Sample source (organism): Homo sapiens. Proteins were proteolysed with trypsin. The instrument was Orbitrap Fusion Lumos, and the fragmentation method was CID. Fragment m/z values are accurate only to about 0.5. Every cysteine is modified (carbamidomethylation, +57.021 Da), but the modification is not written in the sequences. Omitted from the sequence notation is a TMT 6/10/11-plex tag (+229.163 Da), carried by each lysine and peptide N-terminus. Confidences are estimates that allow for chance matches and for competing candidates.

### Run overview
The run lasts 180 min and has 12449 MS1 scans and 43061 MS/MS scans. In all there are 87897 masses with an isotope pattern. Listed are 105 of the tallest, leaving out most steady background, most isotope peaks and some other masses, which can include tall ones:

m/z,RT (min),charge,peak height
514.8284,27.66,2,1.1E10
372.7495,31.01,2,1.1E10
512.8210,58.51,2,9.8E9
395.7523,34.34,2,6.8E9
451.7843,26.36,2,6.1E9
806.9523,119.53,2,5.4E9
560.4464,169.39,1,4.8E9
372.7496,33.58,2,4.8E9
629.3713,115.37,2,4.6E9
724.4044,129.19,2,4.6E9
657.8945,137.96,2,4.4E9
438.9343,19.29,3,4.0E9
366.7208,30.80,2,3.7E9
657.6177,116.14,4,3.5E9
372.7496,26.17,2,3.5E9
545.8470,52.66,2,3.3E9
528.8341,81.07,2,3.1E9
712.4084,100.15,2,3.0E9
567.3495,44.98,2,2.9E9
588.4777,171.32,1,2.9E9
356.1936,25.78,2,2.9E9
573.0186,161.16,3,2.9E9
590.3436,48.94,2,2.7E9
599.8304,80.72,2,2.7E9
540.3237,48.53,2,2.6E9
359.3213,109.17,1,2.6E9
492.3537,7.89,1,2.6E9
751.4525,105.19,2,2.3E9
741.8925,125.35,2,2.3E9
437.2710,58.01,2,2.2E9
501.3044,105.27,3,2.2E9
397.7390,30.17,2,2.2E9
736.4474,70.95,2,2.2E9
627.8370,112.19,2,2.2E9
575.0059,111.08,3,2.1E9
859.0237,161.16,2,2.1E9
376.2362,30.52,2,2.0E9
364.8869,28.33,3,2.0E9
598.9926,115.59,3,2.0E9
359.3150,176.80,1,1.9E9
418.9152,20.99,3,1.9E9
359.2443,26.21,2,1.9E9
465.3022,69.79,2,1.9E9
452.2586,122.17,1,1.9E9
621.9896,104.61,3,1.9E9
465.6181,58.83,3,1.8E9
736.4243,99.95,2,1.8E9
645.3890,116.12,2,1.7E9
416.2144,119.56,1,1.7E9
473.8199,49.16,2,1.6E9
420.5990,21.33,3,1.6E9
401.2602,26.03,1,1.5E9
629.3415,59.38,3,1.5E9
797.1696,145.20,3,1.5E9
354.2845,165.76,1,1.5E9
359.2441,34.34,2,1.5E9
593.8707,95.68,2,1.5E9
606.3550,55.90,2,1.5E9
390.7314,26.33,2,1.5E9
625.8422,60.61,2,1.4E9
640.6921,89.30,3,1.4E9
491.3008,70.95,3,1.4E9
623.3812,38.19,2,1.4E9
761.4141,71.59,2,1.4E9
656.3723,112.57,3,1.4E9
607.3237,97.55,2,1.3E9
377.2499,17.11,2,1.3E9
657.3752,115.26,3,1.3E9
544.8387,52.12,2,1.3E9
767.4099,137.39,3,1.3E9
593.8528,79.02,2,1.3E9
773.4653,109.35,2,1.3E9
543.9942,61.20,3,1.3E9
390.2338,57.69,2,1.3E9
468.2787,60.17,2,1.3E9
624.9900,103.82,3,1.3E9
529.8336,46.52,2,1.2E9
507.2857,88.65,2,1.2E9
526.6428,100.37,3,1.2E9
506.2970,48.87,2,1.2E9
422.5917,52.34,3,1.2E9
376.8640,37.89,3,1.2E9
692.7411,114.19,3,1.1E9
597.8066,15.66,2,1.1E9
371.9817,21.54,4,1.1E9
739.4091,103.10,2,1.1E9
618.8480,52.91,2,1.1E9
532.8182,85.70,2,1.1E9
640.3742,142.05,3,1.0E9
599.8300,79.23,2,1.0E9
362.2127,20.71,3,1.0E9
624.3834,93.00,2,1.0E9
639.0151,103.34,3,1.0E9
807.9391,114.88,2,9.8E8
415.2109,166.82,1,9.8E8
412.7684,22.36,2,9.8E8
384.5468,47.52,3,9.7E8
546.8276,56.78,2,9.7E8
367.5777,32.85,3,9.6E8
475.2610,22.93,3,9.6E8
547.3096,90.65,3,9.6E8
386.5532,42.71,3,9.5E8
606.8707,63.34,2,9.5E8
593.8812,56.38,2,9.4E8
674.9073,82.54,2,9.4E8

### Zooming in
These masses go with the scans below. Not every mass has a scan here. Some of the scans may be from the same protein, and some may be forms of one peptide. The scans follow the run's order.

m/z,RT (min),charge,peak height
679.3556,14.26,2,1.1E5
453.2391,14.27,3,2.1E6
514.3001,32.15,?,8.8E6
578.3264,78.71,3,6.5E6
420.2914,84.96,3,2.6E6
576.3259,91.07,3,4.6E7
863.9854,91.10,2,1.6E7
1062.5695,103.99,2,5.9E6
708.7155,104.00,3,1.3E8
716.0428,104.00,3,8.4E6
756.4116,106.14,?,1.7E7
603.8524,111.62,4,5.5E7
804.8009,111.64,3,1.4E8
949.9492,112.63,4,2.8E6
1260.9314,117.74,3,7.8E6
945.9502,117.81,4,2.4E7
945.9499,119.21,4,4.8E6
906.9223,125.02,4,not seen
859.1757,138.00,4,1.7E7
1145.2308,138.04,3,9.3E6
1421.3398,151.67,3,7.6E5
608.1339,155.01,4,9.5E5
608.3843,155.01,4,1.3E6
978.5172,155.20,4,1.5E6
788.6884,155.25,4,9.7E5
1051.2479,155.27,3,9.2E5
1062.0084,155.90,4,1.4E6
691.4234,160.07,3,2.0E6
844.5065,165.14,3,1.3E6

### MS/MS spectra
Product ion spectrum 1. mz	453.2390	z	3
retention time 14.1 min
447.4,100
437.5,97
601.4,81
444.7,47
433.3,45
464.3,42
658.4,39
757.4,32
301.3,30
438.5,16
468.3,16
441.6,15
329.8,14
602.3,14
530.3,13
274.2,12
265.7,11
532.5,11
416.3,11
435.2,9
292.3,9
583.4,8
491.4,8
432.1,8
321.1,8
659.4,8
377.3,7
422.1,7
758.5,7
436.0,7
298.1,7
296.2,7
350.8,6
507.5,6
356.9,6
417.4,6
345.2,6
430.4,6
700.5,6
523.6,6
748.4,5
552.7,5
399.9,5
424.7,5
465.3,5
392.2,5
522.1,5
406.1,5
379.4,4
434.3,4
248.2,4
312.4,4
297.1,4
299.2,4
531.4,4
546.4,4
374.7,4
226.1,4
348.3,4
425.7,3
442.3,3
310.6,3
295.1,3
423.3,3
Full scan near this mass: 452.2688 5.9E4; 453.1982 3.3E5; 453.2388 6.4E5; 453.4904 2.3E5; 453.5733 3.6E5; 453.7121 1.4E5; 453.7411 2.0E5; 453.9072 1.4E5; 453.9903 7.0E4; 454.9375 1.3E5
Top hit: DANQVHSTTR
Confidence in the match: near certain, 99%
Explained peaks:
y3 377.3
y4 464.3
y5 601.4
y5^2 301.3
y6 700.5
y6^2 350.8
b1 345.2
b2 416.3
b3 530.3
b3^2 265.7
b4 658.4
b4^2 329.8
b5 757.4
y5-H2O^2 292.3
b9-H2O^2 or y5-H2O 583.4
precursor-H2O^3 447.4
y4 M+1 465.3
b3 M+1 531.4
y5 M+1 602.3
b4 M+1 659.4
b5 M+1 758.5

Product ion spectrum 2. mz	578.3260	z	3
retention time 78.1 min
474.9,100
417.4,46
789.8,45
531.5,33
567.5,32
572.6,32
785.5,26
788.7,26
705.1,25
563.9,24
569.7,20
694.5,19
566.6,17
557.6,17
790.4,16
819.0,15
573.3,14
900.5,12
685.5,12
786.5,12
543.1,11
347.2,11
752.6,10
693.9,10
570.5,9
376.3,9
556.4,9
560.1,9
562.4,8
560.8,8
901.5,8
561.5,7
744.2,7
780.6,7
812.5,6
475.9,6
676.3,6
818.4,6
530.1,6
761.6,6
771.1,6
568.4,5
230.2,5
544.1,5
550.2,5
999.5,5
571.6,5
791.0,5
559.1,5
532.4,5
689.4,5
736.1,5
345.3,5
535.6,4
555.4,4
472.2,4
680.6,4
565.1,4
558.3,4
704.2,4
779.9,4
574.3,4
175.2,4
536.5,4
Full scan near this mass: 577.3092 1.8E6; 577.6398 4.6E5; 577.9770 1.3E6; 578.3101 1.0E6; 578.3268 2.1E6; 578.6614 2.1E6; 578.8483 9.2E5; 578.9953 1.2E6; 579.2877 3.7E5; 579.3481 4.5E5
Top hit: MKDDLVPETAR
Confidence in the match: near certain, 99%
Explained peaks:
y1 175.2
y3 347.2
y7 785.5
y8 900.5
b3^2 417.4
b4^2 474.9
b5^2 531.5
b8^2 693.9
b10^2 779.9
precursor-H2O^3 572.6
y7 M+1 786.5
y8 M+1 901.5

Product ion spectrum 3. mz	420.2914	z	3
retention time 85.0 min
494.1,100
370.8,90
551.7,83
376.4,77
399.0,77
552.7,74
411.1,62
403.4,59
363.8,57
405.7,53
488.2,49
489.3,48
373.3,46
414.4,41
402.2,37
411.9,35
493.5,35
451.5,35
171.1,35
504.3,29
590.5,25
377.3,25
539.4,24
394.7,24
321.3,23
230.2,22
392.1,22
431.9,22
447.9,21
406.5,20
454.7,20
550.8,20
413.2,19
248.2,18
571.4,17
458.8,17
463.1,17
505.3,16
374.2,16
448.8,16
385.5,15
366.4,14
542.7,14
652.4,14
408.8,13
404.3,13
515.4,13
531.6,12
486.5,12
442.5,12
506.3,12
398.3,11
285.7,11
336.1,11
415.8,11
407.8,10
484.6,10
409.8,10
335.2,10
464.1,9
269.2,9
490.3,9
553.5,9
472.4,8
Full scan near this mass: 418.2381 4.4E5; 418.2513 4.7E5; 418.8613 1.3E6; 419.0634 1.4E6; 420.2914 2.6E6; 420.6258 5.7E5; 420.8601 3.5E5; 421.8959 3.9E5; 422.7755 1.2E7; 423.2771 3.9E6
Top hit: RGILTLK
Confidence in the match: toss-up, 45%
Explained peaks:
y1 376.4
y3 590.5
y5^2 408.8
b4^2 335.2
b6^2 442.5
precursor-H2O^3 414.4
y1 M+1 377.3

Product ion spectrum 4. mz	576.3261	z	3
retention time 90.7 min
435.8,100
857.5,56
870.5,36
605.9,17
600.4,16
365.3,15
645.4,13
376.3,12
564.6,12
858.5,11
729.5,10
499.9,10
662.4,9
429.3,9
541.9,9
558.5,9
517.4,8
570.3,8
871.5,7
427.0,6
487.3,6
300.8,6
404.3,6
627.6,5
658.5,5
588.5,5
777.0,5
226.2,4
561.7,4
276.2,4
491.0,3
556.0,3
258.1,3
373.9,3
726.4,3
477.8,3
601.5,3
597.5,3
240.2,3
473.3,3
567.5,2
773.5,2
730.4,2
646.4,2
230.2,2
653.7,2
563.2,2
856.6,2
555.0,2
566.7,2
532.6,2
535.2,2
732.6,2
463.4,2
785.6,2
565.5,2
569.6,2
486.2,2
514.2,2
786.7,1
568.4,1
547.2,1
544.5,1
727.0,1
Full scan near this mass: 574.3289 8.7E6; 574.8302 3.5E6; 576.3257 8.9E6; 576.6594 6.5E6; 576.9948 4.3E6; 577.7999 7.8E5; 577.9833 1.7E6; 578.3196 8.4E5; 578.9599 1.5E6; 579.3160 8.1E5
Top hit: LSGLEQPQGALQTR
Confidence in the match: near certain, 99%
Explained peaks:
y2 276.2
y3 404.3
y4 517.4
y5 588.5
y6 645.4
y7 773.5
y8 870.5
y8^2 435.8
y9^2 499.9
y10^2 564.6
b3 487.3
b4 600.4
b5 729.5
b5^2 365.3
b6 857.5
b6^2 429.3
b7^2 477.8
b8^2 541.9
b10^2 605.9
b11^2 662.4
b12^2 726.4
b13^2 777.0
b4 M+1 601.5
y6 M+1 646.4
b5 M+1 730.4
b6 M+1 858.5
y8 M+1 871.5

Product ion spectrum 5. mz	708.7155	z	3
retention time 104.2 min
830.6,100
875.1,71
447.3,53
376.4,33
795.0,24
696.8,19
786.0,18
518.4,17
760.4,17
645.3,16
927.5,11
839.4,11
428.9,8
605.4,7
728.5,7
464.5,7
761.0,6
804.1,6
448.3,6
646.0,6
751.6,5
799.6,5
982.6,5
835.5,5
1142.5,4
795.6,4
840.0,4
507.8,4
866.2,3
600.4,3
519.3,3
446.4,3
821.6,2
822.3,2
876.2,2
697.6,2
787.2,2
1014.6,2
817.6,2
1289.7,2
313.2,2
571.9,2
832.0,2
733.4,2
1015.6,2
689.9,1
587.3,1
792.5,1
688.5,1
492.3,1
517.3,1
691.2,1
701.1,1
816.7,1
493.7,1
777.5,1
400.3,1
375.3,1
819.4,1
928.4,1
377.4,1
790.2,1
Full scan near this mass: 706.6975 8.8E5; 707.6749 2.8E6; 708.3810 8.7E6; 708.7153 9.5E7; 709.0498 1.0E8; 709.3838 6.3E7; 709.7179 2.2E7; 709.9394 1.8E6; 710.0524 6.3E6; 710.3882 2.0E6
Top hit: ADALQAGASQFETSAAK
Confidence in the match: near certain, 99%
Explained peaks:
y1 376.4
y2 447.3
y3 518.4
y4 605.4
y6 835.5
y7 982.6
b4 600.4
b5 728.5
b6 799.6
b8 927.5
b8^2 464.5
b9 1014.6
b9^2 507.8
b10 1142.5
b11 1289.7
b11^2 645.3
b13^2 760.4
b14^2 804.1
b16^2 875.1
b13-H2O^2 751.6
b14-H2O^2 795.0
b15-H2O^2 830.6
b16-H2O^2 866.2
b15^2 or b7-NH3 839.4
y1 M+1 377.4
y2 M+1 448.3
y3 M+1 519.3
b8 M+1 928.4

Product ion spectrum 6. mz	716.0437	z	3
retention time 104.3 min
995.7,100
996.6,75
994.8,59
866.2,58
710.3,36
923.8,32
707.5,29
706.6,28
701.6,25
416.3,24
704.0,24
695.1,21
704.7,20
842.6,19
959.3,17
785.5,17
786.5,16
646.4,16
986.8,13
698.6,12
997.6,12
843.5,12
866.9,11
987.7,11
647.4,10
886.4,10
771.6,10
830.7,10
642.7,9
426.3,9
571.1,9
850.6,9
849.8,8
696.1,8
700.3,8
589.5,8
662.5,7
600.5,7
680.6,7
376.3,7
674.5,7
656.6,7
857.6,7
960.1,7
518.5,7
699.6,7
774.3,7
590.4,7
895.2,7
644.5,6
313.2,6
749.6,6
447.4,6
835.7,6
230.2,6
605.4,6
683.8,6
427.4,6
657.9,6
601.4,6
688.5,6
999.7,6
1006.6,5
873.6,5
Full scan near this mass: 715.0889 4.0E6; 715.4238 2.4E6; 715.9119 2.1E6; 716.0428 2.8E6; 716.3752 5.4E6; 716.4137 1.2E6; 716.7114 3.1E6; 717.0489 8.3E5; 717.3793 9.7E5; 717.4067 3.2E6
Against scan 5, the neutral mass is about 21.98 Da heavier. Shared peaks include that scan's b4, y1, y2, y3 and y4. Moved by the same mass, divided by the ion's charge: scan 5's b13^2 to 771.6, b16^2 to 886.4.
Top hit: ADALQAGASQFETSAAK + a sodium ion in place of a proton (+21.982 Da) (site open)
Confidence in the match: very likely, 90%
Explained peaks:
y1 376.3
y2 447.4
y3 518.5
y4 605.4
y5 706.6
y11^2 674.5
y14^2 830.7
y15^2 866.2
y16^2 923.8
b2 416.3
b4 600.5
b13^2 771.6
b15^2 850.6
b16^2 886.4
y5-H2O 688.5

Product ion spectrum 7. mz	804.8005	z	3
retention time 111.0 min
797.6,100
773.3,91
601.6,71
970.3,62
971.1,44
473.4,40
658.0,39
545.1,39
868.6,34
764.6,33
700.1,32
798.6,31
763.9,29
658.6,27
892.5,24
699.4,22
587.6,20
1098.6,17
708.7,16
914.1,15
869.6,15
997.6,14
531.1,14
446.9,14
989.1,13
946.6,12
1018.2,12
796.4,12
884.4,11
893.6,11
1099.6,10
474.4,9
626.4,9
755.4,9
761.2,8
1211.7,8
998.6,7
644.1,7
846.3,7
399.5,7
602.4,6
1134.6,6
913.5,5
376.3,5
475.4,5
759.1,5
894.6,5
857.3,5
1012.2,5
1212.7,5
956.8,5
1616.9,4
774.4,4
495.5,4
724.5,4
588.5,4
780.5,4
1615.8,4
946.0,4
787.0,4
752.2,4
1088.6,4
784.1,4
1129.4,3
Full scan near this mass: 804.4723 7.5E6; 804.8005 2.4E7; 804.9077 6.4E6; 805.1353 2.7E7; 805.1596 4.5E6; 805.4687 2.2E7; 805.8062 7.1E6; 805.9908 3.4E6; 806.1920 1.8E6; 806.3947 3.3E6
Top hit: VAPEEHPVLLTEAPLNPK
Confidence in the match: near certain, 99%
Explained peaks:
y1 376.3
y2 473.4
y3 587.6
y5 797.6
y5^2 399.5
y6 868.6
y7 997.6
y8 1098.6
y9 1211.7
y12^2 761.2
b4 626.4
b5 755.4
b6 892.5
b6^2 446.9
b7^2 495.5
b8 1088.6
b8^2 545.1
b9^2 601.6
b10^2 658.0
b11^2 708.7
b12^2 773.3
b13 1615.8
b14^2 857.3
b15^2 913.5
y5-NH3 780.5
y12-H2O^2 752.2
b11-H2O^2 699.4
b12-H2O^2 763.9
y2 M+1 474.4
y3 M+1 588.5
y5 M+1 798.6
y6 M+1 869.6
b6 M+1 893.6
y7 M+1 998.6
y8 M+1 1099.6
y9 M+1 1212.7
b13 M+1 1616.9

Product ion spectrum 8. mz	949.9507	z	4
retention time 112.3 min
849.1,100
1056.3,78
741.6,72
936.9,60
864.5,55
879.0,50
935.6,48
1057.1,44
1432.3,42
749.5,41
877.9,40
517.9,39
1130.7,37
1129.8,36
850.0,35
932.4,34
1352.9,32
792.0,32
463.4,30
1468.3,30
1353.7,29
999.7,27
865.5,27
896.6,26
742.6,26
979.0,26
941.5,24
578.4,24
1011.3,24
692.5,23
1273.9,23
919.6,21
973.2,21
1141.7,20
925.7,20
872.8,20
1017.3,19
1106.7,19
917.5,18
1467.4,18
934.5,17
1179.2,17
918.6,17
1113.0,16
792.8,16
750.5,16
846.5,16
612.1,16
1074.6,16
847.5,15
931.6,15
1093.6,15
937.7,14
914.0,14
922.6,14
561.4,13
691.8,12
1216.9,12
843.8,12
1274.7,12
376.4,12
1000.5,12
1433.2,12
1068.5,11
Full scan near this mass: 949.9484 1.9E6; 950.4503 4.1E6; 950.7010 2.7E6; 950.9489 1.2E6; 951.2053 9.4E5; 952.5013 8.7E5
Top hit: RGSDELFSTCVTNGPFIM[+15.9949]SSNSASAAN[+0.9840]GNDSK
Confidence in the match: very likely, 85%
Alternative assignments: RGSDELFSTCVTNGPFIM[+15.9949]SSNSASAANGN[+0.9840]DSK, long shot, 5%
Same sequence; the site is what is uncertain.
Explained peaks, assuming the first:
y1 376.4
y2 463.4
y3 578.4
y4 692.5
y5 749.5
y6 864.5
y7 935.6
y9 1093.6
b7^2 517.9
b9^2 612.1
b10^2 691.8
b11^2 741.6
b12^2 792.0
b13^2 849.1
b14^2 877.9
b16^2 999.7
b17^2 1056.3
b18^2 1129.8
b20^2 1216.9
b21^2 1273.9
b23^2 1352.9
b26^2 1467.4
y6-H2O 846.5
y7-H2O 917.5
b8^2 or y3-NH3 561.4
y5 M+1 750.5
y6 M+1 865.5

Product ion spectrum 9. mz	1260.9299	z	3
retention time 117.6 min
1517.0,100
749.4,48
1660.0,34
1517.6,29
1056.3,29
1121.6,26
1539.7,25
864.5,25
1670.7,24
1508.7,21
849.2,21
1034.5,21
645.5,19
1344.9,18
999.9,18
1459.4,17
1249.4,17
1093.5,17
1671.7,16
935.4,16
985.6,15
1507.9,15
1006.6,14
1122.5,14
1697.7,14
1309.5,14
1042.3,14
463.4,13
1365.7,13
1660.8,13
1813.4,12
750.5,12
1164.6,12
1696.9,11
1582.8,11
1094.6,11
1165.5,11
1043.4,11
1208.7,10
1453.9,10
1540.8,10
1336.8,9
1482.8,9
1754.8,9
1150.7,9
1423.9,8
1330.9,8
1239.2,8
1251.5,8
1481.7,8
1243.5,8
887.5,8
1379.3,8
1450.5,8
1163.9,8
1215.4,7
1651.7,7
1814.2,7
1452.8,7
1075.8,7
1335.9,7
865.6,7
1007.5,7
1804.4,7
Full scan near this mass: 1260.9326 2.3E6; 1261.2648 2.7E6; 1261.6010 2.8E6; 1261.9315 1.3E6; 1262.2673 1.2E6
Against scan 8, this peptide measures about 16.01 Da lighter. Shared peaks include that scan's b13^2, b16^2, b17^2, y2, y5, y6, y7 and y9. Moved by the same mass, divided by the ion's charge: scan 8's b20^2 to 1208.7, b23^2 to 1344.9, b26^2 to 1459.4.
Top hit: RGSDELFSTCVTNGPFIMSSNSASAAN[+0.9840]GNDSK
Confidence in the match: very likely, 95%
Explained peaks:
y2 463.4
y5 749.4
y6 864.5
y7 935.4
y8 1006.6
y9 1093.5
y10 1164.6
y11 1251.5
y12 1365.7
y13 1452.8
y14 1539.7
y15 1670.7
y21^2 1150.7
y24^2 1330.9
b4 645.5
b6 887.5
b7 1034.5
b8 1121.6
b11 1481.7
b12 1582.8
b13 1696.9
b13^2 849.2
b16^2 999.9
b17^2 1056.3
b20^2 1208.7
b22^2 1309.5
b23^2 1344.9
b25^2 1423.9
b26^2 1459.4
b27^2 1517.0
b30^2 1660.0
b24-H2O^2 1379.3
b26-H2O^2 1450.5
b27-H2O^2 1507.9
y5 M+1 750.5
y6 M+1 865.6
y8 M+1 1007.5
y9 M+1 1094.6
b8 M+1 1122.5
y10 M+1 1165.5
y14 M+1 1540.8
y15 M+1 1671.7

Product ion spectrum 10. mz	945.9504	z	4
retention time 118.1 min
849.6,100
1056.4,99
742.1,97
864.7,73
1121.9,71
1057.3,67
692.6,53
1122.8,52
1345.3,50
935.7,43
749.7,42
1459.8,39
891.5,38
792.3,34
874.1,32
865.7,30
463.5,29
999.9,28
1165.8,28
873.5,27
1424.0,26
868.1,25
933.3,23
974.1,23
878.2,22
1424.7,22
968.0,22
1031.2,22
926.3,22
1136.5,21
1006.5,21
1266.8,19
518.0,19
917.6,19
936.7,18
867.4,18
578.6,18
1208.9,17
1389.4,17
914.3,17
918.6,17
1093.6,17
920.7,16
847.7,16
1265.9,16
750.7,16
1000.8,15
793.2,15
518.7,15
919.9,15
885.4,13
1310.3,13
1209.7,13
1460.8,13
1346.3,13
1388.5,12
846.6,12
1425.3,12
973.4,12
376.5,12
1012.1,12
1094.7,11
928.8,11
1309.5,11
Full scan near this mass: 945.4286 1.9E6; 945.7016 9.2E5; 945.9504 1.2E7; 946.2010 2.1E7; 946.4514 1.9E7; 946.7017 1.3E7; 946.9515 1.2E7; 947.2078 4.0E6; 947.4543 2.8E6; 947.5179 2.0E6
Top hit: RGSDELFSTCVTN[+0.9840]GPFIMSSNSASAANGNDSK
Confidence in the match: toss-up, 45%
Alternative assignments: R[+0.9840]GSDELFSTCVTNGPFIMSSNSASAANGNDSK, long shot, 30%
Same sequence; the site is what is uncertain.
Explained peaks, assuming the first:
y1 376.5
y2 463.5
y3 578.6
y4 692.6
y5 749.7
b7^2 518.0
b12^2 792.3
b13^2 849.6
b14^2 878.2
b17^2 1056.4
b19^2 1165.8
b23^2 1345.3
b25^2 1424.7
b26^2 1459.8
y6-NH3 846.6
y7-NH3 or b15-H2O^2 917.6
b8 or b18^2 1121.9
y5 M+1 750.7

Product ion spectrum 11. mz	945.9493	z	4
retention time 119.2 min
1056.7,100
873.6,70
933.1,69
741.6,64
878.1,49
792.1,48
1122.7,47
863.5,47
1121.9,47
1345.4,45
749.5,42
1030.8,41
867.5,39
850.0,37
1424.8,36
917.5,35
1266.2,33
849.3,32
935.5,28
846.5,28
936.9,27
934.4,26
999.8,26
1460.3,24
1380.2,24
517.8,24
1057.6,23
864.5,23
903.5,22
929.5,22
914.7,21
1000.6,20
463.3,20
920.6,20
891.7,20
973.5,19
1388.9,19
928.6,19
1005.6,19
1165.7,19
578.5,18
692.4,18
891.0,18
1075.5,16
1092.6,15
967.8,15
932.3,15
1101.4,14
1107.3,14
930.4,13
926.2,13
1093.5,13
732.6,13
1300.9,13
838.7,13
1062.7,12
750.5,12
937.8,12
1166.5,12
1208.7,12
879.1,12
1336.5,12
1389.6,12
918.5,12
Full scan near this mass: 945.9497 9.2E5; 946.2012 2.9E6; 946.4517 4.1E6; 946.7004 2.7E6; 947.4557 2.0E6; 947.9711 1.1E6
The same neutral mass as scan 9, in a different charge state, but 2 min later. A modification may sit on another residue here, which would move the fragments between the two sites. Shared peaks include scan 9's b13^2, b17^2, b23^2, y2 and y5.
Top hit: RGSDELFSTCVTN[+0.9840]GPFIMSSNSASAANGNDSK
Confidence in the match: likely, 70%
Explained peaks:
y2 463.3
y3 578.5
y4 692.4
y5 749.5
y6 863.5
y7 934.4
y8 1005.6
y9 1092.6
b7^2 517.8
b11^2 741.6
b12^2 792.1
b13^2 849.3
b14^2 878.1
b17^2 1056.7
b19^2 1165.7
b21^2 1266.2
b23^2 1345.4
b24^2 1388.9
y6-NH3 846.5
y9-NH3 1075.5
b18^2 or b8 1121.9
y5 M+1 750.5
y6 M+1 864.5
y9 M+1 1093.5

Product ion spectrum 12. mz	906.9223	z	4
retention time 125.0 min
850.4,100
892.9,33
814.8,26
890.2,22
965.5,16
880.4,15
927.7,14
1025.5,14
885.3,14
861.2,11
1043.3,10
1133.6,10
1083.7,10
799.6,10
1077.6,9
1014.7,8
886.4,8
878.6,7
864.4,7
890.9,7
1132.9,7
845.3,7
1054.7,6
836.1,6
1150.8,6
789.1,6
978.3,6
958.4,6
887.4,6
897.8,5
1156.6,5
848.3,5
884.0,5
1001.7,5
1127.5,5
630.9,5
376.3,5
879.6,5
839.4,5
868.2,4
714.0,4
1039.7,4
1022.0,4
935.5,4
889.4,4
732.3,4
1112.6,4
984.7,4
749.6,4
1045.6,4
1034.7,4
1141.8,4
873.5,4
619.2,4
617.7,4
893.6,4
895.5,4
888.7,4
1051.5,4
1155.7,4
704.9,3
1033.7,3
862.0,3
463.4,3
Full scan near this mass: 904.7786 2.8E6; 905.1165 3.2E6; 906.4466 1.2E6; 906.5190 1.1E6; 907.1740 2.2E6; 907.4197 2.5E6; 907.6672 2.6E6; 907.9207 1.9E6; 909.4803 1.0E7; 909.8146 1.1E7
Compared with scan 9, this peptide measures about 156.11 Da lighter. Shared peaks include scan 9's y2, y5, y6, y7 and y21^2. Moved by the same mass: scan 9's b7 to 878.6 (b6 here), b8 to 965.5 (b7 here).
Top hit: GSDELFSTCVTNGPFIMSSNSASAAN[+0.9840]GNDSK
Confidence in the match: likely, 80%
Explained peaks:
y1 376.3
y2 463.4
y5 749.6
y6 864.4
y7 935.5
y15^2 836.1
y16^2 892.9
y18^2 1014.7
y19^2 1043.3
y21^2 1150.8
b6 878.6
b7 965.5
b13^2 799.6
a6 850.4
b6 M+1 879.6

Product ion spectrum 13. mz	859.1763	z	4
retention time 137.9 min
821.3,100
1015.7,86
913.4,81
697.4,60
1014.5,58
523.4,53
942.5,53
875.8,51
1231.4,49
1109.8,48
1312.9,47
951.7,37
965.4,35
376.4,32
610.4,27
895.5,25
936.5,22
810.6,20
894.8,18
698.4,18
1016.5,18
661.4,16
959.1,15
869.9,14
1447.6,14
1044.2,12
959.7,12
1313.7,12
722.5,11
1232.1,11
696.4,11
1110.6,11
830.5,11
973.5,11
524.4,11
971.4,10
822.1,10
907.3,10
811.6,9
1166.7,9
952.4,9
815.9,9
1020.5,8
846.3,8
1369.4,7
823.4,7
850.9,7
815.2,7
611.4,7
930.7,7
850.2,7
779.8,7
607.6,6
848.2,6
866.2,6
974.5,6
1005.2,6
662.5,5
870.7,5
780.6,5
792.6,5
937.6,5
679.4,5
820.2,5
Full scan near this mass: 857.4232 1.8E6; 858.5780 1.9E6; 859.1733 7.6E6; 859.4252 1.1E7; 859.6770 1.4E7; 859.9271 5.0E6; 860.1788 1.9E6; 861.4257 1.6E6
Top hit: LLDRNQDETEDTELQGMNEYLSSFK
Confidence in the match: near certain, 99%
Explained peaks:
y1 376.4
y2 523.4
y3 610.4
y4 697.4
y5 810.6
y6 973.5
b8^2 607.6
b10^2 722.5
b12^2 830.5
b13^2 894.8
b14^2 951.7
b15^2 1015.7
b16^2 1044.2
b17^2 1109.8
b19^2 1231.4
b20^2 1312.9
b21^2 1369.4
y4-H2O 679.4
y5-H2O 792.6
b18^2 or y18-H2O^2 1166.7
y2 M+1 524.4
y3 M+1 611.4
y4 M+1 698.4
y5 M+1 811.6
y6 M+1 974.5

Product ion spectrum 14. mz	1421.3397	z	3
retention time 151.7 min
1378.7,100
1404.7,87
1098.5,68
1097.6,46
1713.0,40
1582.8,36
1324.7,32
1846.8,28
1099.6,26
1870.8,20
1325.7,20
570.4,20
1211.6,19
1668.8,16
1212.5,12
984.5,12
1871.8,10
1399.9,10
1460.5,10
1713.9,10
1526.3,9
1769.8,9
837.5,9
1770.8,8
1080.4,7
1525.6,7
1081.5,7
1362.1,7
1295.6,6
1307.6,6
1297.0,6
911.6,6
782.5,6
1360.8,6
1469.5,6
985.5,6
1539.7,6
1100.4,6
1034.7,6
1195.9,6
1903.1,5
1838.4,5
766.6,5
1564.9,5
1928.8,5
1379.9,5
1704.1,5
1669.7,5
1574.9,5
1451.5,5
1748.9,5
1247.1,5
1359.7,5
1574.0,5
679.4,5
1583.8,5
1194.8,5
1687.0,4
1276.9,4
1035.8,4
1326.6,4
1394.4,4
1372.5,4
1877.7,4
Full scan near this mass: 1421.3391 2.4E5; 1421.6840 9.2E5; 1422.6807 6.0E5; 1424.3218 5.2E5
Top hit: NILPDEGEPTDEETTGDISDSMDFVLLNFAEM[+15.9949]NK via the M+1 peak
Confidence in the match: very likely, 90%
Alternative assignments: NILPDEGEPTDEETTGDISDSMDFVLLN[+0.9840]FAEM[+15.9949]NK, long shot, 5%
Deamidation and a 13C precursor both add about 1 Da.
Explained peaks, assuming the first:
y5 837.5
y6 984.5
y7 1098.5
y8 1211.6
y9 1324.7
y20^2 1247.1
y21^2 1297.0
y22^2 1362.1
y26^2 1582.8
y31^2 1846.8
y32^2 1903.1
b3 570.4
b5 782.5
b6 911.6
b8 1097.6
b10 1295.6
b12 1539.7
b13 1668.8
b14 1769.8
b15 1870.8
b29^2 1713.0
y9-NH3 1307.6
b25-H2O^2 or b25-NH3^2 1460.5
y6 M+1 985.5
y7 M+1 1099.6
y8 M+1 1212.5
y9 M+1 1325.7
b13 M+1 1669.7
b14 M+1 1770.8
b15 M+1 1871.8

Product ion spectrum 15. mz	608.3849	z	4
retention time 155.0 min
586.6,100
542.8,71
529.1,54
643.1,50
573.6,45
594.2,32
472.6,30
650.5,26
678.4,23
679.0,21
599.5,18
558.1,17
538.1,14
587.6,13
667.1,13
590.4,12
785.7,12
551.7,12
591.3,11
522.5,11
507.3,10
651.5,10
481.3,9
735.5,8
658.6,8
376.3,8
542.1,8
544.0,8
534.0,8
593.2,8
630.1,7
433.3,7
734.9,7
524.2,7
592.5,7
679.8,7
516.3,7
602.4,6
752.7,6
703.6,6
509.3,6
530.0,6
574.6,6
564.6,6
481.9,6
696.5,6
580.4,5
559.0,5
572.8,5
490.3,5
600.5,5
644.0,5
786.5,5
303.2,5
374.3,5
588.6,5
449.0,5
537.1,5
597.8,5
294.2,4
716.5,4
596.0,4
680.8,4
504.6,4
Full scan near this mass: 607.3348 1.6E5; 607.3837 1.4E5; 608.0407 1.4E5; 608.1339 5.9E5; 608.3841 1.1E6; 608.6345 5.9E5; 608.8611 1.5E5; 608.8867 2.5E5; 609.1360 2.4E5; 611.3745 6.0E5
Top hit: LPPLPLTLALGAFLNHRK via the M+1 peak
Confidence in the match: near certain, 99%
Explained peaks:
y1 376.3
y6^2 522.5
y7^2 558.1
y8^2 586.6
y9^2 643.1
y10^2 678.4
y12^2 785.7
y14^3 594.2
b4 650.5
b9^2 573.6
b11^2 658.6
a3 509.3
b4 M+1 651.5

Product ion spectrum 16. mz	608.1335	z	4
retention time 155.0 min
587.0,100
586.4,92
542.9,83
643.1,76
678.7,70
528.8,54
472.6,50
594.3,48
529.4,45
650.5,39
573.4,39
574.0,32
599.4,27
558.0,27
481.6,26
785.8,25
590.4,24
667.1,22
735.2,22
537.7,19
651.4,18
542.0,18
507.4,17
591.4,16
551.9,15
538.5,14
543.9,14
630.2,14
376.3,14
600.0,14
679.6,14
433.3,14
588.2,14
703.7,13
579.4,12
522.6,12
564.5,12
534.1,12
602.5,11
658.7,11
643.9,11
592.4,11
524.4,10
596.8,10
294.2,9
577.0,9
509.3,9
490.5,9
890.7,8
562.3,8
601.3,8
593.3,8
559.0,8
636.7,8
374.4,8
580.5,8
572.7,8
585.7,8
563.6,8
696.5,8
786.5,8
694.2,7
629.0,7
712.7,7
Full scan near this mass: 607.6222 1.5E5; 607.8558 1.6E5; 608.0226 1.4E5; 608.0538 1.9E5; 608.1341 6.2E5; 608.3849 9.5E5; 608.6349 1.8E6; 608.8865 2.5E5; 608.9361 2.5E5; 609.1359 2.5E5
Top hit: LPPLPLTLALGAFLNHRK
Confidence in the match: near certain, 99%
Explained peaks:
y1 376.3
y6^2 522.6
y7^2 558.0
y8^2 586.4
y9^2 643.1
y10^2 678.7
y11^2 735.2
y12^2 785.8
y14^2 890.7
y14^3 594.3
y17^3 696.5
b4 650.5
b5^2 374.4
b9^2 573.4
b10^2 630.2
b11^2 658.7
b12^2 694.2
a3 509.3
b4 M+1 651.4

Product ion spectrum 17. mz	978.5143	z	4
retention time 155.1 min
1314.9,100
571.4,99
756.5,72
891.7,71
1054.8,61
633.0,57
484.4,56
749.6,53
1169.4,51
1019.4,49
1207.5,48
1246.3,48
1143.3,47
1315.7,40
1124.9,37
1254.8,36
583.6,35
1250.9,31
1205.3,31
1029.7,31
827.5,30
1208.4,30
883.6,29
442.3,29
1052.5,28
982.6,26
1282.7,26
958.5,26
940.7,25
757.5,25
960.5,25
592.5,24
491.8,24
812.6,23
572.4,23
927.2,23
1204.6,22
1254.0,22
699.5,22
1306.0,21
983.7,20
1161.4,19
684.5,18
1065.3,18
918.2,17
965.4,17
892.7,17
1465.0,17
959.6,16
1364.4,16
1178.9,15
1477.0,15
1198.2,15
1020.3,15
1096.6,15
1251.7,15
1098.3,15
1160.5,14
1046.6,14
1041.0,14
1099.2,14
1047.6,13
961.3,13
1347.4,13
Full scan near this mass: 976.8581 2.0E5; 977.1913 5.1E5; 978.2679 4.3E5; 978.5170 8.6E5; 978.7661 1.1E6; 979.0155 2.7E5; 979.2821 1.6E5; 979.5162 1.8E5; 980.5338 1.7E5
Top hit: AQAALQAVNSVQSGNLALAASAAAVDAGMAMAGQSPVLR via the M+1 peak
Confidence in the match: toss-up, 45%
Alternative assignments: AQAALQAVNSVQSGN[+0.9840]LALAASAAAVDAGMAMAGQSPVLR, long shot, 20%; AQAALQAVNSVQ[+0.9840]SGNLALAASAAAVDAGMAMAGQSPVLR, long shot, 5%
Explained peaks, assuming the first:
y4 484.4
y6 699.5
y7 756.5
y8 827.5
y9 958.5
y23^2 1065.3
y25^2 1178.9
y26^2 1207.5
y27^2 1250.9
y28^2 1314.9
y29^2 1364.4
y31^2 1465.0
b5 684.5
b6 812.6
b7 883.6
b8 982.6
b9 1096.6
b11 1282.7
b13^2 749.6
b19^2 1019.4
b20^2 1054.8
b21^2 1098.3
b23^2 1169.4
b24^2 1204.6
b27^2 1347.4
b30^2 1477.0
b22-H2O^2 1124.9
y5 or b4 571.4
y10 or y22^2 1029.7
y7 M+1 757.5
y9 M+1 959.6
b8 M+1 983.7

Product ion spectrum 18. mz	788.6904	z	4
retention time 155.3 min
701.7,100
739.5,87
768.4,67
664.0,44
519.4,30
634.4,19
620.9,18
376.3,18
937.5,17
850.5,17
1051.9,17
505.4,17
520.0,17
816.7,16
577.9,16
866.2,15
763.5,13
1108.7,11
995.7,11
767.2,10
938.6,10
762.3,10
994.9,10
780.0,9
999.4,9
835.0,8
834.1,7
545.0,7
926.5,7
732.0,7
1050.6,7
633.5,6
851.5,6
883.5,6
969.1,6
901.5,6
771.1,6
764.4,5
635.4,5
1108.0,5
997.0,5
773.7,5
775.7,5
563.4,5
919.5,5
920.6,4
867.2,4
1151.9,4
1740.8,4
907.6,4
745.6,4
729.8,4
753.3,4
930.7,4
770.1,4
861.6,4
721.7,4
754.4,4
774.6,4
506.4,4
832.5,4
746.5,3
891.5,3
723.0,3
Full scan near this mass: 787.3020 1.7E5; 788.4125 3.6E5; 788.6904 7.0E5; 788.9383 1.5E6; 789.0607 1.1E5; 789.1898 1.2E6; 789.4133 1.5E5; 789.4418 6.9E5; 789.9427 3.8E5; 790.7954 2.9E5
Top hit: ELRPQALPPGLMVVEEIISSEEEK
Confidence in the match: near certain, 99%
Explained peaks:
y1 376.3
y2 505.4
y3 634.4
y4 763.5
y5 850.5
y6 937.5
y7 1050.6
b7^2 519.4
b11^2 701.7
b12^2 767.2
b13^2 816.7
b14^2 866.2
b15^2 930.7
b16^2 994.9
b17^2 1051.9
b19^2 1151.9
y5-H2O 832.5
y6-H2O 919.5
b6-NH3 907.6
y2 M+1 506.4
y3 M+1 635.4
y4 M+1 764.4
y5 M+1 851.5
y6 M+1 938.6

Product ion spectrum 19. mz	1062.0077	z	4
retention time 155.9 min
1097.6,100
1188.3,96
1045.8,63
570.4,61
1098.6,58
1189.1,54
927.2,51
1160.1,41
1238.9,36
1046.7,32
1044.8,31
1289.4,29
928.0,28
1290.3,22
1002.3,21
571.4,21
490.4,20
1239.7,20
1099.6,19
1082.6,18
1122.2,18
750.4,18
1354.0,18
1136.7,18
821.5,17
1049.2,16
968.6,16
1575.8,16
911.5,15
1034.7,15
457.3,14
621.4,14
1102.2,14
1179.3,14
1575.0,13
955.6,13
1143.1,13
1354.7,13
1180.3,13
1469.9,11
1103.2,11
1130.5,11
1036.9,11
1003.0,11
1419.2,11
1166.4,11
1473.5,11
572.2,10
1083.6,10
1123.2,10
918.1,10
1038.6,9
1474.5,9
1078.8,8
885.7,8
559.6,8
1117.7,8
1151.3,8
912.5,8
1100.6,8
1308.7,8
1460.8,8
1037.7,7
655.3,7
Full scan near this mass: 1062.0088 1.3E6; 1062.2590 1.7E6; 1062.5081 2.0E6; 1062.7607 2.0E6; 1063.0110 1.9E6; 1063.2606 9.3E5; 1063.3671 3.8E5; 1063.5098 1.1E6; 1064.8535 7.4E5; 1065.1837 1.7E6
Top hit: NILPDEGEPTDEETTGDISDSMDFVLLNFAEMNK
Confidence in the match: near certain, 99%
Explained peaks:
y2 490.4
y3 621.4
y4 750.4
y5 821.5
y7 1082.6
y9 1308.7
y9^2 655.3
y15^2 1002.3
y16^2 1045.8
y17^2 1102.2
y19^2 1188.3
y20^2 1238.9
y21^2 1289.4
y22^2 1354.0
y26^2 1575.0
b2 457.3
b3 570.4
b6 911.5
b8 1097.6
b18^2 1078.8
b19^2 1122.2
b7 or y6 968.6
b3 M+1 571.4
b6 M+1 912.5
y7 M+1 1083.6
b8 M+1 1098.6

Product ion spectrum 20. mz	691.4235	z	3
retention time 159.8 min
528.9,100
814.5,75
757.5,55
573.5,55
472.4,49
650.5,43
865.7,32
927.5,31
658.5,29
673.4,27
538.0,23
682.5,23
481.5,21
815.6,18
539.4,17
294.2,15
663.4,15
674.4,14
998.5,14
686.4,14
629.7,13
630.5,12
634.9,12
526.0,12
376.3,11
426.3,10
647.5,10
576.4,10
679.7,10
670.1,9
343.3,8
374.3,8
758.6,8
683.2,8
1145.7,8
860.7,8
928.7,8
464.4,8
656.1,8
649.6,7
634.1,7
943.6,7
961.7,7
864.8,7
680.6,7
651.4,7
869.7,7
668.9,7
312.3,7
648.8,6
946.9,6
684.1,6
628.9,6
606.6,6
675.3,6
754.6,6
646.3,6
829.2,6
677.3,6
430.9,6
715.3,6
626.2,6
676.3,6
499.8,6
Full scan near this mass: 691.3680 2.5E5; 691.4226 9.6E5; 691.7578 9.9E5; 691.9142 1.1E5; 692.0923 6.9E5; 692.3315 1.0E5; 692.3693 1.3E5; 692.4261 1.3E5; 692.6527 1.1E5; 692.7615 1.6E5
Against scan 16, this peptide measures about 357.26 Da lighter. Recurring here: that scan's b4, b5^2, b9^2 and b11^2. Moved by the same mass, divided by the ion's charge: scan 16's y9^2 to 464.4 (y8^2 here), y10^2 to 499.8 (y9^2 here).
Top hit: LPPLPLTLALGAFLNHR
Confidence in the match: near certain, 99%
Explained peaks:
y2 312.3
y3 426.3
y4 539.4
y5 686.4
y6 757.5
y7 814.5
y8 927.5
y8^2 464.4
y9 998.5
y9^2 499.8
y12^2 663.4
y16^2 865.7
b1 343.3
b4 650.5
b5^2 374.3
b6 860.7
b7 961.7
b7^2 481.5
b8^2 538.0
b9 1145.7
b9^2 573.5
b11^2 658.5
y2-H2O 294.2
b7-H2O 943.6
b8-H2O^2 528.9
b11-H2O^2 649.6
b4 M+1 651.4
y6 M+1 758.6
y7 M+1 815.6
y8 M+1 928.7

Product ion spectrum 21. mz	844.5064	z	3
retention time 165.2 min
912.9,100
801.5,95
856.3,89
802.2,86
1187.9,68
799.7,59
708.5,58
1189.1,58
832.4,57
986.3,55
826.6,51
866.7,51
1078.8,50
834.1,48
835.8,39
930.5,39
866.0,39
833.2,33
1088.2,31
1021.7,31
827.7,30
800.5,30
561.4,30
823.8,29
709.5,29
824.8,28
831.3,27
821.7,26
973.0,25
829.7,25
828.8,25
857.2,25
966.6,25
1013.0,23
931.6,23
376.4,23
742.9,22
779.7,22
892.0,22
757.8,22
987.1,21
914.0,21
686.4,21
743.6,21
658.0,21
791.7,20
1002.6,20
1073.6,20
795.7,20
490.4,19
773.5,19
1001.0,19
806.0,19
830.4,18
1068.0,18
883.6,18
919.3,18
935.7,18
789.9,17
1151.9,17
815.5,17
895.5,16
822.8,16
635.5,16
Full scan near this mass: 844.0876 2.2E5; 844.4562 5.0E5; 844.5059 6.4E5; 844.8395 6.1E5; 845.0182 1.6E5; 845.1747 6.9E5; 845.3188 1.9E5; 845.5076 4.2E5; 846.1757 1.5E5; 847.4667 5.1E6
Top hit: MLLVDELRDAVLLLFANK
Confidence in the match: near certain, 99%
Explained peaks:
y1 376.4
y2 490.4
y3 561.4
y4 708.5
y5 821.7
y13^2 866.0
y15^2 973.0
b4 686.4
b6 930.5
b11^2 742.9
b12^2 799.7
b13^2 856.3
b14^2 912.9
b15^2 986.3
b16^2 1021.7
b17^2 1078.8
a5 773.5
b9^2 or y10-H2O^2 658.0
b5 or y12^2 801.5
y4 M+1 709.5
y5 M+1 822.8
b6 M+1 931.6

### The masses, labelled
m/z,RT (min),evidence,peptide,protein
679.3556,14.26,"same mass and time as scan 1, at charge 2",DANQVHSTTR,IRF2BP2
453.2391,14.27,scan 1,DANQVHSTTR,IRF2BP2
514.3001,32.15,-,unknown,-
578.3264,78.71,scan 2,MKDDLVPETAR,ZNF512B
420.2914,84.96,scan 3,RGILTLK (only a guess),"ACTG1 (or a close relative), if the peptide is right"
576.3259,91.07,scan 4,LSGLEQPQGALQTR,WDR74
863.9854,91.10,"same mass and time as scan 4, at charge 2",LSGLEQPQGALQTR,WDR74
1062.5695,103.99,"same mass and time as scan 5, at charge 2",ADALQAGASQFETSAAK,VAMP2 (or a close relative)
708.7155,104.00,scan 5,ADALQAGASQFETSAAK,VAMP2 (or a close relative)
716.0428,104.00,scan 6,"ADALQAGASQFETSAAK plus a sodium ion in place of a proton (+21.982 Da), site not determined",VAMP2 (or a close relative)
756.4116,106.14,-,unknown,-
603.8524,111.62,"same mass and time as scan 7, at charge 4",VAPEEHPVLLTEAPLNPK,ACTG1 (or a close relative)
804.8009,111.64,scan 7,VAPEEHPVLLTEAPLNPK,ACTG1 (or a close relative)
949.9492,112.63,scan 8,RGSDELFSTCVTNGPFIM[+15.9949]SSNSASAAN[+0.9840]GNDSK (site uncertain),PTBP1
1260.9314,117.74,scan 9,RGSDELFSTCVTNGPFIMSSNSASAAN[+0.9840]GNDSK,PTBP1
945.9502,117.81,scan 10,RGSDELFSTCVTN[+0.9840]GPFIMSSNSASAANGNDSK (only a guess),"PTBP1, if the peptide is right"
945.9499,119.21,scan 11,RGSDELFSTCVTN[+0.9840]GPFIMSSNSASAANGNDSK (uncertain),"PTBP1, if the peptide is right"
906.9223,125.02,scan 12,GSDELFSTCVTNGPFIMSSNSASAAN[+0.9840]GNDSK (uncertain),"PTBP1, if the peptide is right"
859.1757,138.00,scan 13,LLDRNQDETEDTELQGMNEYLSSFK,CHD4
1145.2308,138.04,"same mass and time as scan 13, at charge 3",LLDRNQDETEDTELQGMNEYLSSFK,CHD4
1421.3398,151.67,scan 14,NILPDEGEPTDEETTGDISDSMDFVLLNFAEM[+15.9949]NK via the M+1 peak,VPS35
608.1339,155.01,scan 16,LPPLPLTLALGAFLNHRK,TOMM40
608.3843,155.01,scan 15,LPPLPLTLALGAFLNHRK via the M+1 peak,TOMM40
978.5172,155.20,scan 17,AQAALQAVNSVQSGNLALAASAAAVDAGMAMAGQSPVLR via the M+1 peak (only a guess),"PTBP1, if the peptide is right"
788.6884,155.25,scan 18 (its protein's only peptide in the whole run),ELRPQALPPGLMVVEEIISSEEEK,ALKBH8 (rests on one peptide)
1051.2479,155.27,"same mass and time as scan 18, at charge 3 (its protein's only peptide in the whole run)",ELRPQALPPGLMVVEEIISSEEEK,ALKBH8 (rests on one peptide)
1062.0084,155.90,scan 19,NILPDEGEPTDEETTGDISDSMDFVLLNFAEMNK,VPS35
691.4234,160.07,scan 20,LPPLPLTLALGAFLNHR,TOMM40
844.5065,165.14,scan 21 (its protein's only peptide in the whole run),MLLVDELRDAVLLLFANK,ARF4 (rests on one peptide)

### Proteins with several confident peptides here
- Scans 15, 16 and 20: 2 peptides of Mitochondrial import receptor subunit TOM40 homolog (TOMM40, O96008). These scans cover residues 332-349 of its 361 residues.